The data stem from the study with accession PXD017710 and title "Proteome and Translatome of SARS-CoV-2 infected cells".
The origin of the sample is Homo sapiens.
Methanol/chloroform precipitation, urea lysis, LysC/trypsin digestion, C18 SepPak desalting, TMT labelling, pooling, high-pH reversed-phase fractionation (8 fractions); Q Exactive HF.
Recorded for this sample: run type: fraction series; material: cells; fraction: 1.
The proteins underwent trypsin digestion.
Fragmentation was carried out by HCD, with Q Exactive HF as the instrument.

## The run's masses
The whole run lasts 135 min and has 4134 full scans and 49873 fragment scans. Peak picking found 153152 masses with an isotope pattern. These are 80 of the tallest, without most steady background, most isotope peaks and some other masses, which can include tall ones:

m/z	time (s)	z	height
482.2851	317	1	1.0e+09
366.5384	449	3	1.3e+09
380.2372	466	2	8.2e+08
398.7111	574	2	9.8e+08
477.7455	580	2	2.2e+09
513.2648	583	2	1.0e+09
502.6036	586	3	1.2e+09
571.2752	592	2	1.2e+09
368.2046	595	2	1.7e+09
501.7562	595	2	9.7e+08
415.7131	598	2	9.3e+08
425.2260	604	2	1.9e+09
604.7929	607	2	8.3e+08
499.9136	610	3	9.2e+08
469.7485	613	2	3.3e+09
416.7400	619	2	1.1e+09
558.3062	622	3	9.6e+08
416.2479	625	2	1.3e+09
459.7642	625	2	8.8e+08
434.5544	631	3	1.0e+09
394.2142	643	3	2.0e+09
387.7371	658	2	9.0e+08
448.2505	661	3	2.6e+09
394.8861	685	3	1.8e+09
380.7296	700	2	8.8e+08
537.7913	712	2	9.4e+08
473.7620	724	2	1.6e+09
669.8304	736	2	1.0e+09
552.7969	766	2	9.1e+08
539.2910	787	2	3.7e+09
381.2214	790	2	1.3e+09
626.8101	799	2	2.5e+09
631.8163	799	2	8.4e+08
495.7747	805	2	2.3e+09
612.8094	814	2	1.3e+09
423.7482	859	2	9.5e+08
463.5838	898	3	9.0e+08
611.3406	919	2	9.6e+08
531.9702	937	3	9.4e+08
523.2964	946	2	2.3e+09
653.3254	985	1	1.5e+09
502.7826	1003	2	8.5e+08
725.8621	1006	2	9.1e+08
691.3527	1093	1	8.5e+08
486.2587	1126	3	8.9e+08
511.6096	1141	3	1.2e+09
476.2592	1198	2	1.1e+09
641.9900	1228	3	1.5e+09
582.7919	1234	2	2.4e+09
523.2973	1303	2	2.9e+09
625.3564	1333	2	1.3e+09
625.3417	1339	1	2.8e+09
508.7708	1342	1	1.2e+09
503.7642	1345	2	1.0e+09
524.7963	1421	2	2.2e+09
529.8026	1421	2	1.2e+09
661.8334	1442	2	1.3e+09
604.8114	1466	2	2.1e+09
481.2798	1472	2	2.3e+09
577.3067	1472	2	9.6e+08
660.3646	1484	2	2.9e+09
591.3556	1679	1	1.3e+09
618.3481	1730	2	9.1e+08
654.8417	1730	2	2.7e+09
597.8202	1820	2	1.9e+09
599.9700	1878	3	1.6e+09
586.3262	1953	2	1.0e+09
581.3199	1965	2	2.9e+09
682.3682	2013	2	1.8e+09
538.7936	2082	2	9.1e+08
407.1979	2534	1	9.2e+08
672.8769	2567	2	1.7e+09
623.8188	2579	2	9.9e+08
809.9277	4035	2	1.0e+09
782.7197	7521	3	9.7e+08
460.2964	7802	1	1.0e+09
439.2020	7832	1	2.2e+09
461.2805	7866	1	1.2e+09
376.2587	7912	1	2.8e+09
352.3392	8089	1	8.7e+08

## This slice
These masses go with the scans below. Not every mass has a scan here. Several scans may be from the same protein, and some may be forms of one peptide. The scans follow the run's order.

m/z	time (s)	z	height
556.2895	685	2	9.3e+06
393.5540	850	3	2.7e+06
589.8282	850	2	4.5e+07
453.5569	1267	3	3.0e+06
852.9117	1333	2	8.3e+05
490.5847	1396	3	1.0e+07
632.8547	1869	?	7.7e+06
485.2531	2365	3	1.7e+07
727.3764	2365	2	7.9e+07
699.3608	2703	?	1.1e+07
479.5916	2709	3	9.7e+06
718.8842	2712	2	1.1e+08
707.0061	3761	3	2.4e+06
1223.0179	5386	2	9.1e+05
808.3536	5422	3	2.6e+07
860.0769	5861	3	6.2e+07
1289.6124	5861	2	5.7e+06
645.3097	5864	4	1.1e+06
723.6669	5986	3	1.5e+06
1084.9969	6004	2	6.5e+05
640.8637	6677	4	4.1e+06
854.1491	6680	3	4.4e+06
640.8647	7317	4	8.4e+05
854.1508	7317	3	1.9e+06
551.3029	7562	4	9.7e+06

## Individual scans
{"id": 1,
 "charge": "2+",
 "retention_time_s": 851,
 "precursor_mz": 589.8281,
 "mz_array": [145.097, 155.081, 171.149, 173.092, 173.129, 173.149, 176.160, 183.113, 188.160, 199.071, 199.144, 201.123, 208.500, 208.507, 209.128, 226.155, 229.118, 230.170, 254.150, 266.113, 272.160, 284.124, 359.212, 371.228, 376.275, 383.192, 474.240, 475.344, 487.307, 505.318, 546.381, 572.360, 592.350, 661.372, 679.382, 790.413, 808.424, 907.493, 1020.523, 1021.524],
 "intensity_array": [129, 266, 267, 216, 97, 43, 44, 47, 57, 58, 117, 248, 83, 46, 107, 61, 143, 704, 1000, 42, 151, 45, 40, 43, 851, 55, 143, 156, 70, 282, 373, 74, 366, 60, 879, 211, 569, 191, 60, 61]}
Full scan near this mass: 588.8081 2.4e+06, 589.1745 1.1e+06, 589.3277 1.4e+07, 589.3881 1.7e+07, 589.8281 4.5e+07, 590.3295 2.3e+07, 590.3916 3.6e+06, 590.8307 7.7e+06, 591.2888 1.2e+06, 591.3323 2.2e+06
First choice: ATVVESSEK[+229.1629]
How sure: 0.99
Annotation: y1+ +K[+229.1629] 376.275; y2+ +E 505.318; y3+ +S 592.350; y4+ +S 679.382; y5+ +E 808.424; y6+ +V 907.493; b2+ +AT 173.092; b3+ +V 272.160; b4+ +V 371.228; y2-H2O+ 487.307; y4-H2O+ 661.372; y5-H2O+ 790.413; b2-H2O+ 155.081; b3-H2O+ 254.150; a2+ 145.097; VV-CO internal 171.149; TV-CO internal 173.129; TV-H2O internal 183.113; VV internal 199.144; TV internal 201.123; VE internal 229.118; whole tag 230.170

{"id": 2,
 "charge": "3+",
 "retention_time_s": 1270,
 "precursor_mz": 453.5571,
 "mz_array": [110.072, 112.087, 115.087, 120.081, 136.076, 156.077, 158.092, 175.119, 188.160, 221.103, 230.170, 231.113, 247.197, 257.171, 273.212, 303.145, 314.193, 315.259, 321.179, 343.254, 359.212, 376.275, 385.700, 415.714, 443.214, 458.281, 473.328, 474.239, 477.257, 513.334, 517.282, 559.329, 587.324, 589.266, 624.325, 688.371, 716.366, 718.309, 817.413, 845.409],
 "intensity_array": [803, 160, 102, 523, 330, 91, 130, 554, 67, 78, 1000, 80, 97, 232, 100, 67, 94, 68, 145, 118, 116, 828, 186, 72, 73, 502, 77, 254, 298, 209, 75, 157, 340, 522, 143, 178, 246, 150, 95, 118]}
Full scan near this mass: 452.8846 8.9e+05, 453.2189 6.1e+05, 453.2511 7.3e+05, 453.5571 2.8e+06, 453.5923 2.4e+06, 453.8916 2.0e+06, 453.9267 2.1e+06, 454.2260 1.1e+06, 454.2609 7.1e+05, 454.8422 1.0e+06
First choice: [+229.1629]-EDDEFYRR
How sure: 0.99
Annotation: y1+ +R 175.119; y4++ +FYR 321.179; y5++ +E 385.700; y6++ +D 443.214; b1+ +[+229.1629]-E 359.212; b2+ +D 474.239; b3+ +D 589.266; b4+ +E 718.309; y1-NH3+ 158.092; y2-NH3+ 314.193; y3-NH3+ 477.257; y4-NH3+ 624.325; Imm-R-NH3 112.087; Imm-F 120.081; Imm-Y 136.076; whole tag 230.170

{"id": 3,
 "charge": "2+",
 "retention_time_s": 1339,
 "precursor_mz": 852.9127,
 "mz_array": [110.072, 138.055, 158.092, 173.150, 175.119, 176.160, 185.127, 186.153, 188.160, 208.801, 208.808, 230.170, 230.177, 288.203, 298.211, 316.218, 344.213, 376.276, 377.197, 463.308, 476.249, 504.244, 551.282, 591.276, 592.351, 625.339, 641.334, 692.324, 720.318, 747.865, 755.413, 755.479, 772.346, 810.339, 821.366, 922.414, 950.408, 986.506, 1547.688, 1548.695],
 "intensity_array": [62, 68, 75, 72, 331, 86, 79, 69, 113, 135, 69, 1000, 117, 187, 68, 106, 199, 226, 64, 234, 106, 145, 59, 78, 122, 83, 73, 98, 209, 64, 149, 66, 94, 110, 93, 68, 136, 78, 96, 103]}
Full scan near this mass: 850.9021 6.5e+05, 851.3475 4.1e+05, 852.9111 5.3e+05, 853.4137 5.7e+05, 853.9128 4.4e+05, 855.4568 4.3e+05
First choice: [+229.1629]-NC[+57.0215]SETQ[+0.9840]YESK[+229.1629]
How sure: 0.99
Annotation: y1+ +K[+229.1629] 376.276; y2+ +S 463.308; y3+ +E 592.351; y4+ +Y 755.413; b1+ +[+229.1629]-N 344.213; b2+ +C[+57.0215] 504.244; b3+ +S 591.276; b4+ +E 720.318; b5+ +T 821.366; b6+ +Q[+0.9840] 950.408; a1+ 316.218; a2+ 476.249; a4+ 692.324; a6+ 922.414; whole tag 230.170

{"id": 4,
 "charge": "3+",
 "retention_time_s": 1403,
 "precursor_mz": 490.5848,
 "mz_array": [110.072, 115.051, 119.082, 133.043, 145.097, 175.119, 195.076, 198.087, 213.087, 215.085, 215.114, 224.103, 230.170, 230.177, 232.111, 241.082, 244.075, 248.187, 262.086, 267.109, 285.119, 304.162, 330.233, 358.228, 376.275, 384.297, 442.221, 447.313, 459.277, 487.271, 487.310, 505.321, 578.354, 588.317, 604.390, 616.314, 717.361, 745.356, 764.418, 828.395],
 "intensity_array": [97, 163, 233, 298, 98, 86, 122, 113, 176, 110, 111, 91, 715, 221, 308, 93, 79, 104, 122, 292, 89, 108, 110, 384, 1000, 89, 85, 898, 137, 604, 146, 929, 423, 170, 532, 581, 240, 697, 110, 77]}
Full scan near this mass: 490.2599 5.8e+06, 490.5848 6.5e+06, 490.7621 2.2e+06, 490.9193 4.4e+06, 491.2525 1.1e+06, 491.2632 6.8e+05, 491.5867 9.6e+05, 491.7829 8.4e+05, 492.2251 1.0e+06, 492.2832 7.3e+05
First choice: [+229.1629]-QEEEM[+15.9949]MAK[+229.1629]
How sure: 0.95
Annotation: y1+ +K[+229.1629] 376.275; y2+ +A 447.313; y3+ +M 578.354; b1+ +[+229.1629]-Q 358.228; b2+ +E 487.271; b3+ +E 616.314; b4+ +E 745.356; b5-CH4SO+ 828.395; a1+ 330.233; a2+ 459.277; a3+ 588.317; a4+ 717.361; whole tag 230.170

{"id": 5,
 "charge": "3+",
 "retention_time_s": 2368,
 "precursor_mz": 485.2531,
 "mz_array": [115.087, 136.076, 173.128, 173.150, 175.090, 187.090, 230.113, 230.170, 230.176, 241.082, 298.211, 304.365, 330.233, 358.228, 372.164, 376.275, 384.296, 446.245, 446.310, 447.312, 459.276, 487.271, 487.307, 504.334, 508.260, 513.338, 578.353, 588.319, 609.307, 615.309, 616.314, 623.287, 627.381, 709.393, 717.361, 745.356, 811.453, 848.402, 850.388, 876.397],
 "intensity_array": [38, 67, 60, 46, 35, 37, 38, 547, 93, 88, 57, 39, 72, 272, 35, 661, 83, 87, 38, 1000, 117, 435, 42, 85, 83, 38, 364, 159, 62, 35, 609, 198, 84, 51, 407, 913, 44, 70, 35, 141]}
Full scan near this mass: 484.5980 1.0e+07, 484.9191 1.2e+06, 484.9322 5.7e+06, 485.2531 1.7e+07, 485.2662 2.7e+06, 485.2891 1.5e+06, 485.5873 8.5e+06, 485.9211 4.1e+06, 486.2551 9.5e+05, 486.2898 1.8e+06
Compared with scan 4, the neutral mass is about 16.00 Da lighter. The peaks in common include scan 4's b1+, b2+, b3+, b4+, y1+, y2+ and y3+.
First choice: [+229.1629]-QEEEMMAK[+229.1629]
How sure: 0.99
Annotation: y1+ +K[+229.1629] 376.275; y2+ +A 447.312; y3+ +M 578.353; y4+ +M 709.393; b1+ +[+229.1629]-Q 358.228; b2+ +E 487.271; b3+ +E 616.314; b4+ +E 745.356; b5+ +M 876.397; a1+ 330.233; a2+ 459.276; a3+ 588.319; a4+ 717.361; a5+ 848.402; whole tag 230.170

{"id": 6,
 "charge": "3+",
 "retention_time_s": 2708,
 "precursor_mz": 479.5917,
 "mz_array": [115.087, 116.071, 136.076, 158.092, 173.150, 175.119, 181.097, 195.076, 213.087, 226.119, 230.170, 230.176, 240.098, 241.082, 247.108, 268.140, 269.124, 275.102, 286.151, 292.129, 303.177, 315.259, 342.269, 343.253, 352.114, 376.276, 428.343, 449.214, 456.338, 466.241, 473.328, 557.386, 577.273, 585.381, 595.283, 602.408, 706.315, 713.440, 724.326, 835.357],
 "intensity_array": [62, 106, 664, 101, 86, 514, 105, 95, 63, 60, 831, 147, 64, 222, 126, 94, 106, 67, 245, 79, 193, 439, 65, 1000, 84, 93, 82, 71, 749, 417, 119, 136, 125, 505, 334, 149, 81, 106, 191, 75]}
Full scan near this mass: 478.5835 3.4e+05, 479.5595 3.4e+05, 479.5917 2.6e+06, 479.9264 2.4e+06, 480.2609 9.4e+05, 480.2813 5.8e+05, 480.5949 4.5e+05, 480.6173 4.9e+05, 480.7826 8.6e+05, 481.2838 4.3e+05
First choice: [+229.1629]-ILEQEEYQR
How sure: 0.99
Annotation: y1+ +R 175.119; y2+ +Q 303.177; y3+ +Y 466.241; y4+ +E 595.283; y5+ +E 724.326; b1+ +[+229.1629]-I 343.253; b2+ +L 456.338; b3+ +E 585.381; b4+ +Q 713.440; y1-NH3+ 158.092; y2-NH3+ 286.151; y3-NH3+ 449.214; y4-H2O+ 577.273; y5-H2O+ 706.315; y6-NH3+ 835.357; a1+ 315.259; a2+ 428.343; a3+ 557.386; YQ internal 292.129; Imm-Y 136.076; whole tag 230.170

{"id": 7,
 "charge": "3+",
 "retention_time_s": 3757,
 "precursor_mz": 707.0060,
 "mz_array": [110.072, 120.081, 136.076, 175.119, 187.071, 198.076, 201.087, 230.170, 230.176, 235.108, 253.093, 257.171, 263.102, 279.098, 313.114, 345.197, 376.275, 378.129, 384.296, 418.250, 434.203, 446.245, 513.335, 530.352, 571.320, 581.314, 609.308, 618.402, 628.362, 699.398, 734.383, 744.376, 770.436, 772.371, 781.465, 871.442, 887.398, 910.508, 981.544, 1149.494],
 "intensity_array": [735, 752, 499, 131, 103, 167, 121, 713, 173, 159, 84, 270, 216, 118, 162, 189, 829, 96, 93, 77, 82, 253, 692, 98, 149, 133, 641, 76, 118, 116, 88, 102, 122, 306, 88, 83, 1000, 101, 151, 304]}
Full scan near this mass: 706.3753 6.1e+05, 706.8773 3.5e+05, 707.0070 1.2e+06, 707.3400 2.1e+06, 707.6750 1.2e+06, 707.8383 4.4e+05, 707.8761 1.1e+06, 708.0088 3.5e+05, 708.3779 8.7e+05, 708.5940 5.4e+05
First choice: [+229.1629]-DTYYDFDAEAADHK[+229.1629]
How sure: 0.99
Annotation: y1+ +K[+229.1629] 376.275; y2+ +H 513.335; y2++ 257.171; y3+ +D 628.362; y4+ +A 699.398; y5+ +A 770.436; b1+ +[+229.1629]-D 345.197; b2+ +T 446.245; b3+ +Y 609.308; b4+ +Y 772.371; b5+ +D 887.398; b7+ +FD 1149.494; a2+ 418.250; a3+ 581.314; a4+ 744.376; DA internal 187.071; AE internal 201.087; DF-CO internal 235.108; DH internal 253.093; DF internal 263.102; YD internal 279.098; DFD internal 378.129; Imm-H 110.072; Imm-F 120.081; Imm-Y 136.076; whole tag 230.170

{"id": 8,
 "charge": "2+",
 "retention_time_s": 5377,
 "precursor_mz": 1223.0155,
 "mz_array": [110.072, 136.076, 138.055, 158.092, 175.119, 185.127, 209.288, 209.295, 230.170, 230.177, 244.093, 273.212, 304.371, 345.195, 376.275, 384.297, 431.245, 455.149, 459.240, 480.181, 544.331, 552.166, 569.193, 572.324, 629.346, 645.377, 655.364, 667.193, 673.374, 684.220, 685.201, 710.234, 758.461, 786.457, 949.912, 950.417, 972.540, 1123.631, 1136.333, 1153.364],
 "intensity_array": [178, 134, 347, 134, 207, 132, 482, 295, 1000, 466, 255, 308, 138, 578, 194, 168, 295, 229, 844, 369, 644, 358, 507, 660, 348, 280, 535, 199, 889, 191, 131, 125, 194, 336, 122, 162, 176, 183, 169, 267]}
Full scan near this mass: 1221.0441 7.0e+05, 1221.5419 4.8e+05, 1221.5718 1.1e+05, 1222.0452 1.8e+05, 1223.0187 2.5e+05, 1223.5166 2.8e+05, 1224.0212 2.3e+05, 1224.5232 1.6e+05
First choice: [+229.1629]-DNLTLWTSDQQDDDGGEGNN, carrying a sodium ion in place of a proton (+21.982 Da) at an undetermined site
How sure: 0.40
Annotation: y4+ 455.149; y6+ +GG 569.193; y7+ +D 684.220; b1+ +[+229.1629]-D 345.195; b2+ +N 459.240; b3+ +L 572.324; b4+ +T 673.374; b5+ +L 786.457; b6+ +W 972.540; y6-NH3+ 552.166; y7-NH3+ 667.193; y11-NH3+ 1153.364; b4-H2O+ 655.364; a2+ 431.245; a3+ 544.331; a4+ 645.377; a5+ 758.461; DQ internal 244.093; whole tag 230.170

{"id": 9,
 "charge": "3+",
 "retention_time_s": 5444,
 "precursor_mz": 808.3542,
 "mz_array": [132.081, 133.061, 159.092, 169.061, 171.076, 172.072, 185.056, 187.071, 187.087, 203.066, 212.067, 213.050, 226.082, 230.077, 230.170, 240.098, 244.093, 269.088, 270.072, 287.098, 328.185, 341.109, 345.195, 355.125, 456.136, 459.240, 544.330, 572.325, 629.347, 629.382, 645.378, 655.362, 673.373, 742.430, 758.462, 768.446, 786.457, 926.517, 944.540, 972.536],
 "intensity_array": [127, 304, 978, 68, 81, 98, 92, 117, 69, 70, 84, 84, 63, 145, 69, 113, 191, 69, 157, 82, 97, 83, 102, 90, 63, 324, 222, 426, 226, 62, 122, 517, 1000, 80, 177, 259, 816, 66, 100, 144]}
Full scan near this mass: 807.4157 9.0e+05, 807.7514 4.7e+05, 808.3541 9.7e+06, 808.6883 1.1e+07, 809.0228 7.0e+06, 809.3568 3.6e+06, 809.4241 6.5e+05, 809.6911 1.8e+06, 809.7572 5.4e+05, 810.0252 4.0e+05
First choice: [+229.1629]-DNLTLWTSDQQDDDGGEGNN
How sure: 0.90
Annotation: y1+ +N 133.061; b1+ +[+229.1629]-D 345.195; b2+ +N 459.240; b3+ +L 572.325; b4+ +T 673.373; b5+ +L 786.457; b6+ +W 972.536; y2-NH3+ 230.077; y3-NH3+ 287.098; b4-H2O+ 655.362; b5-H2O+ 768.446; a3+ 544.330; a4+ 645.378; a5+ 758.462; a6+ 944.540; GE-H2O internal 169.061; GN internal 172.072; SD-H2O internal 185.056; GE internal 187.071; SD internal 203.066; DQ internal 244.093; Imm-W 159.092; whole tag 230.170

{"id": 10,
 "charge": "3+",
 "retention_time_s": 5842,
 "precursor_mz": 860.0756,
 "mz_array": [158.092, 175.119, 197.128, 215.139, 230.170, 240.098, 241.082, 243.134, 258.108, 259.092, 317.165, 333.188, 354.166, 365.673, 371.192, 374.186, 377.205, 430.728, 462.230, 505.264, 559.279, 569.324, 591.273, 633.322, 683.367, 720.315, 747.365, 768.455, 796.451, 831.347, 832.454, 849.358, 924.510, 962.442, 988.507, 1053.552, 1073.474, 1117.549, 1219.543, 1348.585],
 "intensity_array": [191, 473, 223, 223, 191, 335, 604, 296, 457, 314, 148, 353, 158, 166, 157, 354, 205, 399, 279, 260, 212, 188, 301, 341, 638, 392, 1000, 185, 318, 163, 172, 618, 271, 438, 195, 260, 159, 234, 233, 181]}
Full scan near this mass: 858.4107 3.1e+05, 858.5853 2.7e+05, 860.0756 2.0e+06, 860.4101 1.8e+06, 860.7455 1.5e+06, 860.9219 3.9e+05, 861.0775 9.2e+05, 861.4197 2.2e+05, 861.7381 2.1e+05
First choice: [+229.1629]-M[+15.9949]QQNIQELEEQLEEEESAR
How sure: 0.99
Annotation: y1+ +R 175.119; y3+ +SA 333.188; y4+ +E 462.230; y5+ +E 591.273; y6+ +E 720.315; y7+ +E 849.358; y8+ +L 962.442; y10+ +EQ 1219.543; y11+ +E 1348.585; b1+ +[+229.1629]-M[+15.9949] 377.205; b2+ +Q 505.264; b3+ +Q 633.322; b4+ +N 747.365; b6+ +IQ 988.507; b7+ +E 1117.549; y1-NH3+ 158.092; y7-H2O+ 831.347; y9-NH3+ 1073.474; b3-CH4SO+ 569.324; b4-CH4SO+ 683.367; b5-CH4SO+ 796.451; b6-CH4SO+ 924.510; b7-CH4SO+ 1053.552; EL-CO internal 215.139; QE-H2O internal 240.098; EE-H2O internal 241.082; EL internal 243.134; QE internal 258.108; EE internal 259.092; IQE internal 371.192; whole tag 230.170

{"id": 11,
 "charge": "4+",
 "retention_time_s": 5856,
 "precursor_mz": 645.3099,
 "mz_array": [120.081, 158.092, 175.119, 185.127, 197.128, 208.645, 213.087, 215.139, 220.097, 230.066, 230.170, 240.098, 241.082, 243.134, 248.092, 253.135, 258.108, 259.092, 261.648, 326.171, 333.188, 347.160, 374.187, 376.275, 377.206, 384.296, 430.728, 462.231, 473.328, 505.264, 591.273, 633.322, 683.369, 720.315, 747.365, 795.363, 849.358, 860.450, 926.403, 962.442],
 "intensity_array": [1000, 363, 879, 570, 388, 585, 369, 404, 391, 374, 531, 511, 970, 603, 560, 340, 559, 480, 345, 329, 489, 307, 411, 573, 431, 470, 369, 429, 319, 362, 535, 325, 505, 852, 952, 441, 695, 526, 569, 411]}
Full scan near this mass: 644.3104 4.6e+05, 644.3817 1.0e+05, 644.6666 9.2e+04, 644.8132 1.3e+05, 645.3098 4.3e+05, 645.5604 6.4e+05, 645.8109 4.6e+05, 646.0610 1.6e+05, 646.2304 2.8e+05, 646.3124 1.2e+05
Same neutral mass as scan 10, in a different charge state and at about the same time. Shared peaks include scan 10's b4+, y1+, y3+, y4+, y5+, y6+, y7+ and y8+.
First choice: [+229.1629]-M[+15.9949]QQNIQELEEQLEEEESAR
How sure: 0.99
Annotation: y1+ +R 175.119; y3+ +SA 333.188; y4+ +E 462.231; y5+ +E 591.273; y6+ +E 720.315; y7+ +E 849.358; y8+ +L 962.442; b1+ +[+229.1629]-M[+15.9949] 377.206; b2+ +Q 505.264; b3+ +Q 633.322; b4+ +N 747.365; b5+ +I 860.450; y1-NH3+ 158.092; b4-CH4SO+ 683.369; whole tag 230.170

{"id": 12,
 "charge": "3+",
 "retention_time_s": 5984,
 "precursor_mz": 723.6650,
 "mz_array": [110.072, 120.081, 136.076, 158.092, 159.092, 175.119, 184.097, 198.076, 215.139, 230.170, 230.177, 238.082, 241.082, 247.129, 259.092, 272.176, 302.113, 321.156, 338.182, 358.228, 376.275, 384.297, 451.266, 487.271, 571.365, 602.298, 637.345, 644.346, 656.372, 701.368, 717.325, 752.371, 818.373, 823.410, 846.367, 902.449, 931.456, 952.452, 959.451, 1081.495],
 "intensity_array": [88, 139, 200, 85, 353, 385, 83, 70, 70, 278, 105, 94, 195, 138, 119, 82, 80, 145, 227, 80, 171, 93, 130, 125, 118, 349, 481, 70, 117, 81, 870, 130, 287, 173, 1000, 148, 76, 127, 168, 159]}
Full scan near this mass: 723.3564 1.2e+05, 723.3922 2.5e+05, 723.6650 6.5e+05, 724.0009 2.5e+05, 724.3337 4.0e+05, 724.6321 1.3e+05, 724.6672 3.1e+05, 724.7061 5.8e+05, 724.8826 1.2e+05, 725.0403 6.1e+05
First choice: [+229.1629]-GAEDDELEEEADWIYR
How sure: 0.99
Annotation: y1+ +R 175.119; y2+ +Y 338.182; y3+ +I 451.266; y4+ +W 637.345; y5+ +D 752.371; y6+ +A 823.410; y7+ +E 952.452; y8+ +E 1081.495; b2+ +[+229.1629]-GA 358.228; b3+ +E 487.271; b4+ +D 602.298; b5+ +D 717.325; b6+ +E 846.367; b7+ +L 959.451; y1-NH3+ 158.092; y2-NH3+ 321.156; a6+ 818.373; a7+ 931.456; EE-H2O internal 241.082; EE internal 259.092; DW internal 302.113; Imm-Y 136.076; Imm-W 159.092; whole tag 230.170

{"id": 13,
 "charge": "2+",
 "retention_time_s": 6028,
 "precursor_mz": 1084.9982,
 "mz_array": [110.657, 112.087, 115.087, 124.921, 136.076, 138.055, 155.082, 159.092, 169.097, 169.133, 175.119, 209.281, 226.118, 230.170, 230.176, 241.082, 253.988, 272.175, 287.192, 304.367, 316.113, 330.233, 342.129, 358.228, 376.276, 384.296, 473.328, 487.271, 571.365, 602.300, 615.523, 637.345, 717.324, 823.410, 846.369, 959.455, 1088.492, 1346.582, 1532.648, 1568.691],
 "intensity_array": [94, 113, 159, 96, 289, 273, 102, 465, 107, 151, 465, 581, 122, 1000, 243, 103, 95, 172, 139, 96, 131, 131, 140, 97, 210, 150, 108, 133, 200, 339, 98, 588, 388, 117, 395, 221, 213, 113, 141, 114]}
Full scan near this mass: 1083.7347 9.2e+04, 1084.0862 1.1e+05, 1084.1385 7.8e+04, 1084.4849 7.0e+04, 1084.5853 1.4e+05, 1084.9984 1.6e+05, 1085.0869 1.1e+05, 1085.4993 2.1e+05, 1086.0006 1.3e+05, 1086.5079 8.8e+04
Same neutral mass as scan 12, at another charge. Recurring here: that scan's b3+, b4+, b5+, b6+, b7+, y1+, y4+ and y6+.
First choice: [+229.1629]-GAEDDELEEEADWIYR
How sure: 0.99
Annotation: y1+ +R 175.119; y4+ +WIY 637.345; y6+ +AD 823.410; b1+ +[+229.1629]-G 287.192; b2+ +A 358.228; b3+ +E 487.271; b4+ +D 602.300; b5+ +D 717.324; b6+ +E 846.369; b7+ +L 959.455; b8+ +E 1088.492; b10+ +EE 1346.582; b12+ +AD 1532.648; a2+ 330.233; AED internal 316.113; Imm-R-NH3 112.087; Imm-Y 136.076; Imm-W 159.092; whole tag 230.170

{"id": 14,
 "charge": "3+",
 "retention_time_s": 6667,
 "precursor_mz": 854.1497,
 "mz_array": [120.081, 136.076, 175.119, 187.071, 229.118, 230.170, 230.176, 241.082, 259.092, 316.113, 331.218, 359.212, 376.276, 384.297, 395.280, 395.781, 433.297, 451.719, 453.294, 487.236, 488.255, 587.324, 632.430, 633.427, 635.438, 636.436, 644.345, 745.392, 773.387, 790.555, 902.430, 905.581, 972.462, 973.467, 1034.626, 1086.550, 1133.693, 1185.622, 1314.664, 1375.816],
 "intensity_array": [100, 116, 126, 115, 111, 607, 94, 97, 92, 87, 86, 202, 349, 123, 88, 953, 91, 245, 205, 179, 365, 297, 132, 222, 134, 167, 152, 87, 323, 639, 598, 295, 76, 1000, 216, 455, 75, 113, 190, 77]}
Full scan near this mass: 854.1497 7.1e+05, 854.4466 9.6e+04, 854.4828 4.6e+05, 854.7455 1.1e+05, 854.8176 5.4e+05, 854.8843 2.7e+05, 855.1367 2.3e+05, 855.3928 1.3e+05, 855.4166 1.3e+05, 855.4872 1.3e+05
First choice: [+229.1629]-EEVGEEAIVELVEN[+0.9840]GK[+229.1629]K[+229.1629]
How sure: 0.99
Annotation: y1+ +K[+229.1629] 376.276; y3+ +GK[+229.1629] 790.555; y3++ 395.781; y4+ +N[+0.9840] 905.581; y4++ 453.294; y5+ +E 1034.626; y6+ +V 1133.693; y8+ +EL 1375.816; b1+ +[+229.1629]-E 359.212; b2+ +E 488.255; b3+ +V 587.324; b4+ +G 644.345; b5+ +E 773.387; b6+ +E 902.430; b7+ +A 973.467; b8+ +I 1086.550; b9+ +V 1185.622; b10+ +E 1314.664; a1+ 331.218; a5+ 745.392; GE internal 187.071; EV internal 229.118; EE-H2O internal 241.082; EE internal 259.092; GEE internal 316.113; whole tag 230.170

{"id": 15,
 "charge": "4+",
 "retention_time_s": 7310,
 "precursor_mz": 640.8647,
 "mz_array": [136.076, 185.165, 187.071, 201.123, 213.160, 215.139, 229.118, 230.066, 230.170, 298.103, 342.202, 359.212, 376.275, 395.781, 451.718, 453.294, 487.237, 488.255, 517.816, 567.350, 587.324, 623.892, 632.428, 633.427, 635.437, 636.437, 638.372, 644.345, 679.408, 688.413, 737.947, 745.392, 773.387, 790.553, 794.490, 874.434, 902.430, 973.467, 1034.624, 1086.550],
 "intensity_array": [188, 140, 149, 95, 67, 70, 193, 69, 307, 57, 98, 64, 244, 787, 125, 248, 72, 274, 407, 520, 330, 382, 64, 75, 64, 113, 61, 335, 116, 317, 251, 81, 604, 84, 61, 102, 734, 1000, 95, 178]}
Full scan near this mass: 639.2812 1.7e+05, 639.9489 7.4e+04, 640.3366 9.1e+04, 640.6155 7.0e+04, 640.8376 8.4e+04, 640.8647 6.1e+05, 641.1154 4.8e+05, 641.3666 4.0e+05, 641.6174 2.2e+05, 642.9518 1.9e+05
Same neutral mass as scan 14, in a different charge state, but 11 min later. The peaks in common include that scan's b6+, b7+, b8+, y1+, y3+, y3++, y4++ and y5+.
First choice: [+229.1629]-EEVGEEAIVELVEN[+0.9840]GK[+229.1629]K[+229.1629]
How sure: 0.99
Annotation: y1+ +K[+229.1629] 376.275; y3+ +GK[+229.1629] 790.553; y3++ 395.781; y4++ +N[+0.9840] 453.294; y5+ +E 1034.624; y5++ 517.816; y6++ +V 567.350; y7++ +L 623.892; y8++ +E 688.413; y9++ +V 737.947; y10++ +I 794.490; b1+ +[+229.1629]-E 359.212; b2+ +E 488.255; b3+ +V 587.324; b4+ +G 644.345; b5+ +E 773.387; b6+ +E 902.430; b7+ +A 973.467; b8+ +I 1086.550; y8-H2O++ 679.408; a5+ 745.392; a6+ 874.434; IV-CO internal 185.165; GE internal 187.071; EV-CO internal 201.123; IV internal 213.160; EV internal 229.118; IVE internal 342.202; whole tag 230.170

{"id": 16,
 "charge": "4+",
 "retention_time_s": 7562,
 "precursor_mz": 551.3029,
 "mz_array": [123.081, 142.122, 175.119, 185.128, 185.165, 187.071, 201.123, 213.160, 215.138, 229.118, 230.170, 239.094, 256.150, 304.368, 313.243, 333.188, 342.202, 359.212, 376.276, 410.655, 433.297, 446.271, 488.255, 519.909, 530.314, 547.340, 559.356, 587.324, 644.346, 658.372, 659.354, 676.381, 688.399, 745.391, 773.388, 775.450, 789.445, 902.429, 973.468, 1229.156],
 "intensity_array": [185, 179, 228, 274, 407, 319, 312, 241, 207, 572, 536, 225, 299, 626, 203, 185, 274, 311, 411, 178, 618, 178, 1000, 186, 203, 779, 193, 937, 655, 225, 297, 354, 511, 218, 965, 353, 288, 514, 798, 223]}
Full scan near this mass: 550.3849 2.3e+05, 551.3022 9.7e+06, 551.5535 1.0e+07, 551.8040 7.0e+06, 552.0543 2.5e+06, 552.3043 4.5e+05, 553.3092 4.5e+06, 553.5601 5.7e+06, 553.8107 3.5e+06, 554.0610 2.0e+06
Relative to scan 14, the neutral mass is about 358.24 Da lighter. The peaks in common include that scan's b1+, b2+, b3+, b4+, b5+, b6+, b7+ and y1+. Moved by the same mass: scan 14's y4+ to 547.340 (y3+ here), y5+ to 676.381 (y4+ here), y6+ to 775.450 (y5+ here).
First choice: [+229.1629]-EEVGEEAIVELVENGK[+229.1629]
How sure: 0.99
Annotation: y1+ +K[+229.1629] 376.276; y2+ +G 433.297; y3+ +N 547.340; y4+ +E 676.381; y5+ +V 775.450; b1+ +[+229.1629]-E 359.212; b2+ +E 488.255; b3+ +V 587.324; b4+ +G 644.346; b5+ +E 773.388; b6+ +E 902.429; b7+ +A 973.468; y3-NH3+ 530.314; y4-H2O+ 658.372; y4-NH3+ 659.354; a5+ 745.391; AI internal 185.128; IV-CO internal 185.165; GE internal 187.071; EV-CO internal 201.123; IV internal 213.160; EV internal 229.118; IVE internal 342.202; whole tag 230.170

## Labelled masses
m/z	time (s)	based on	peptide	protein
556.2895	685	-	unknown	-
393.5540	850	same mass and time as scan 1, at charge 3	ATVVESSEK[+229.1629]	YWHAG
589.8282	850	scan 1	ATVVESSEK[+229.1629]	YWHAG
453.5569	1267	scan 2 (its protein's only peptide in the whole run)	[+229.1629]-EDDEFYRR	B4GALT7 (rests on one peptide)
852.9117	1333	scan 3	[+229.1629]-NC[+57.0215]SETQ[+0.9840]YESK[+229.1629]	YWHAG
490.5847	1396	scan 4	[+229.1629]-QEEEM[+15.9949]MAK[+229.1629]	MYH9
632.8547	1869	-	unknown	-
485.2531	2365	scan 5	[+229.1629]-QEEEMMAK[+229.1629]	MYH9
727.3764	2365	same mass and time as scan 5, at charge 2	[+229.1629]-QEEEMMAK[+229.1629]	MYH9
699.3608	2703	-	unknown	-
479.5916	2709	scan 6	[+229.1629]-ILEQEEYQR	MYH9 (or a close relative)
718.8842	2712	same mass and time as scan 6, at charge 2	[+229.1629]-ILEQEEYQR	MYH9 (or a close relative)
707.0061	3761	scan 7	[+229.1629]-DTYYDFDAEAADHK[+229.1629]	SUPT6H
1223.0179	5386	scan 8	[+229.1629]-DNLTLWTSDQQDDDGGEGNN + a sodium ion in place of a proton (+21.982 Da) (site open) (only a guess)	YWHAG, if the peptide is right
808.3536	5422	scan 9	[+229.1629]-DNLTLWTSDQQDDDGGEGNN	YWHAG
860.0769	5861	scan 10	[+229.1629]-M[+15.9949]QQNIQELEEQLEEEESAR	MYH9
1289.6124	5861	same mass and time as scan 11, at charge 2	[+229.1629]-M[+15.9949]QQNIQELEEQLEEEESAR	MYH9
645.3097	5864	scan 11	[+229.1629]-M[+15.9949]QQNIQELEEQLEEEESAR	MYH9
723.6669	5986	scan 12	[+229.1629]-GAEDDELEEEADWIYR	SUPT6H
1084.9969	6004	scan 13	[+229.1629]-GAEDDELEEEADWIYR	SUPT6H
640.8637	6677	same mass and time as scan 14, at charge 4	[+229.1629]-EEVGEEAIVELVEN[+0.9840]GK[+229.1629]K[+229.1629]	MYH9
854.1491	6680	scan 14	[+229.1629]-EEVGEEAIVELVEN[+0.9840]GK[+229.1629]K[+229.1629]	MYH9
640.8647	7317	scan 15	[+229.1629]-EEVGEEAIVELVEN[+0.9840]GK[+229.1629]K[+229.1629]	MYH9
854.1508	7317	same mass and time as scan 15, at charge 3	[+229.1629]-EEVGEEAIVELVEN[+0.9840]GK[+229.1629]K[+229.1629]	MYH9
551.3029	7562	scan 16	[+229.1629]-EEVGEEAIVELVENGK[+229.1629]	MYH9

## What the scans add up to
- Scans 1, 3 and 9: 3 peptides of 14-3-3 protein gamma (YWHAG, P61981). These scans cover residues 111-120, 144-152 and 228-247 of its 247 residues. Scan 8 may belong here too.
- Scans 4, 5, 6, 10, 11, 14, 15 and 16: 5 peptides of Myosin-9 (MYH9, P35579). These scans cover residues 48-64, 486-494, 843-850 and 941-959 of its 1960 residues. 1 of the peptides could also come from a close relative.
- Scans 7, 12 and 13: 2 peptides of Transcription elongation factor SPT6 (SUPT6H, Q7KZ85). These scans cover residues 307-322 and 1298-1311 of its 1726 residues.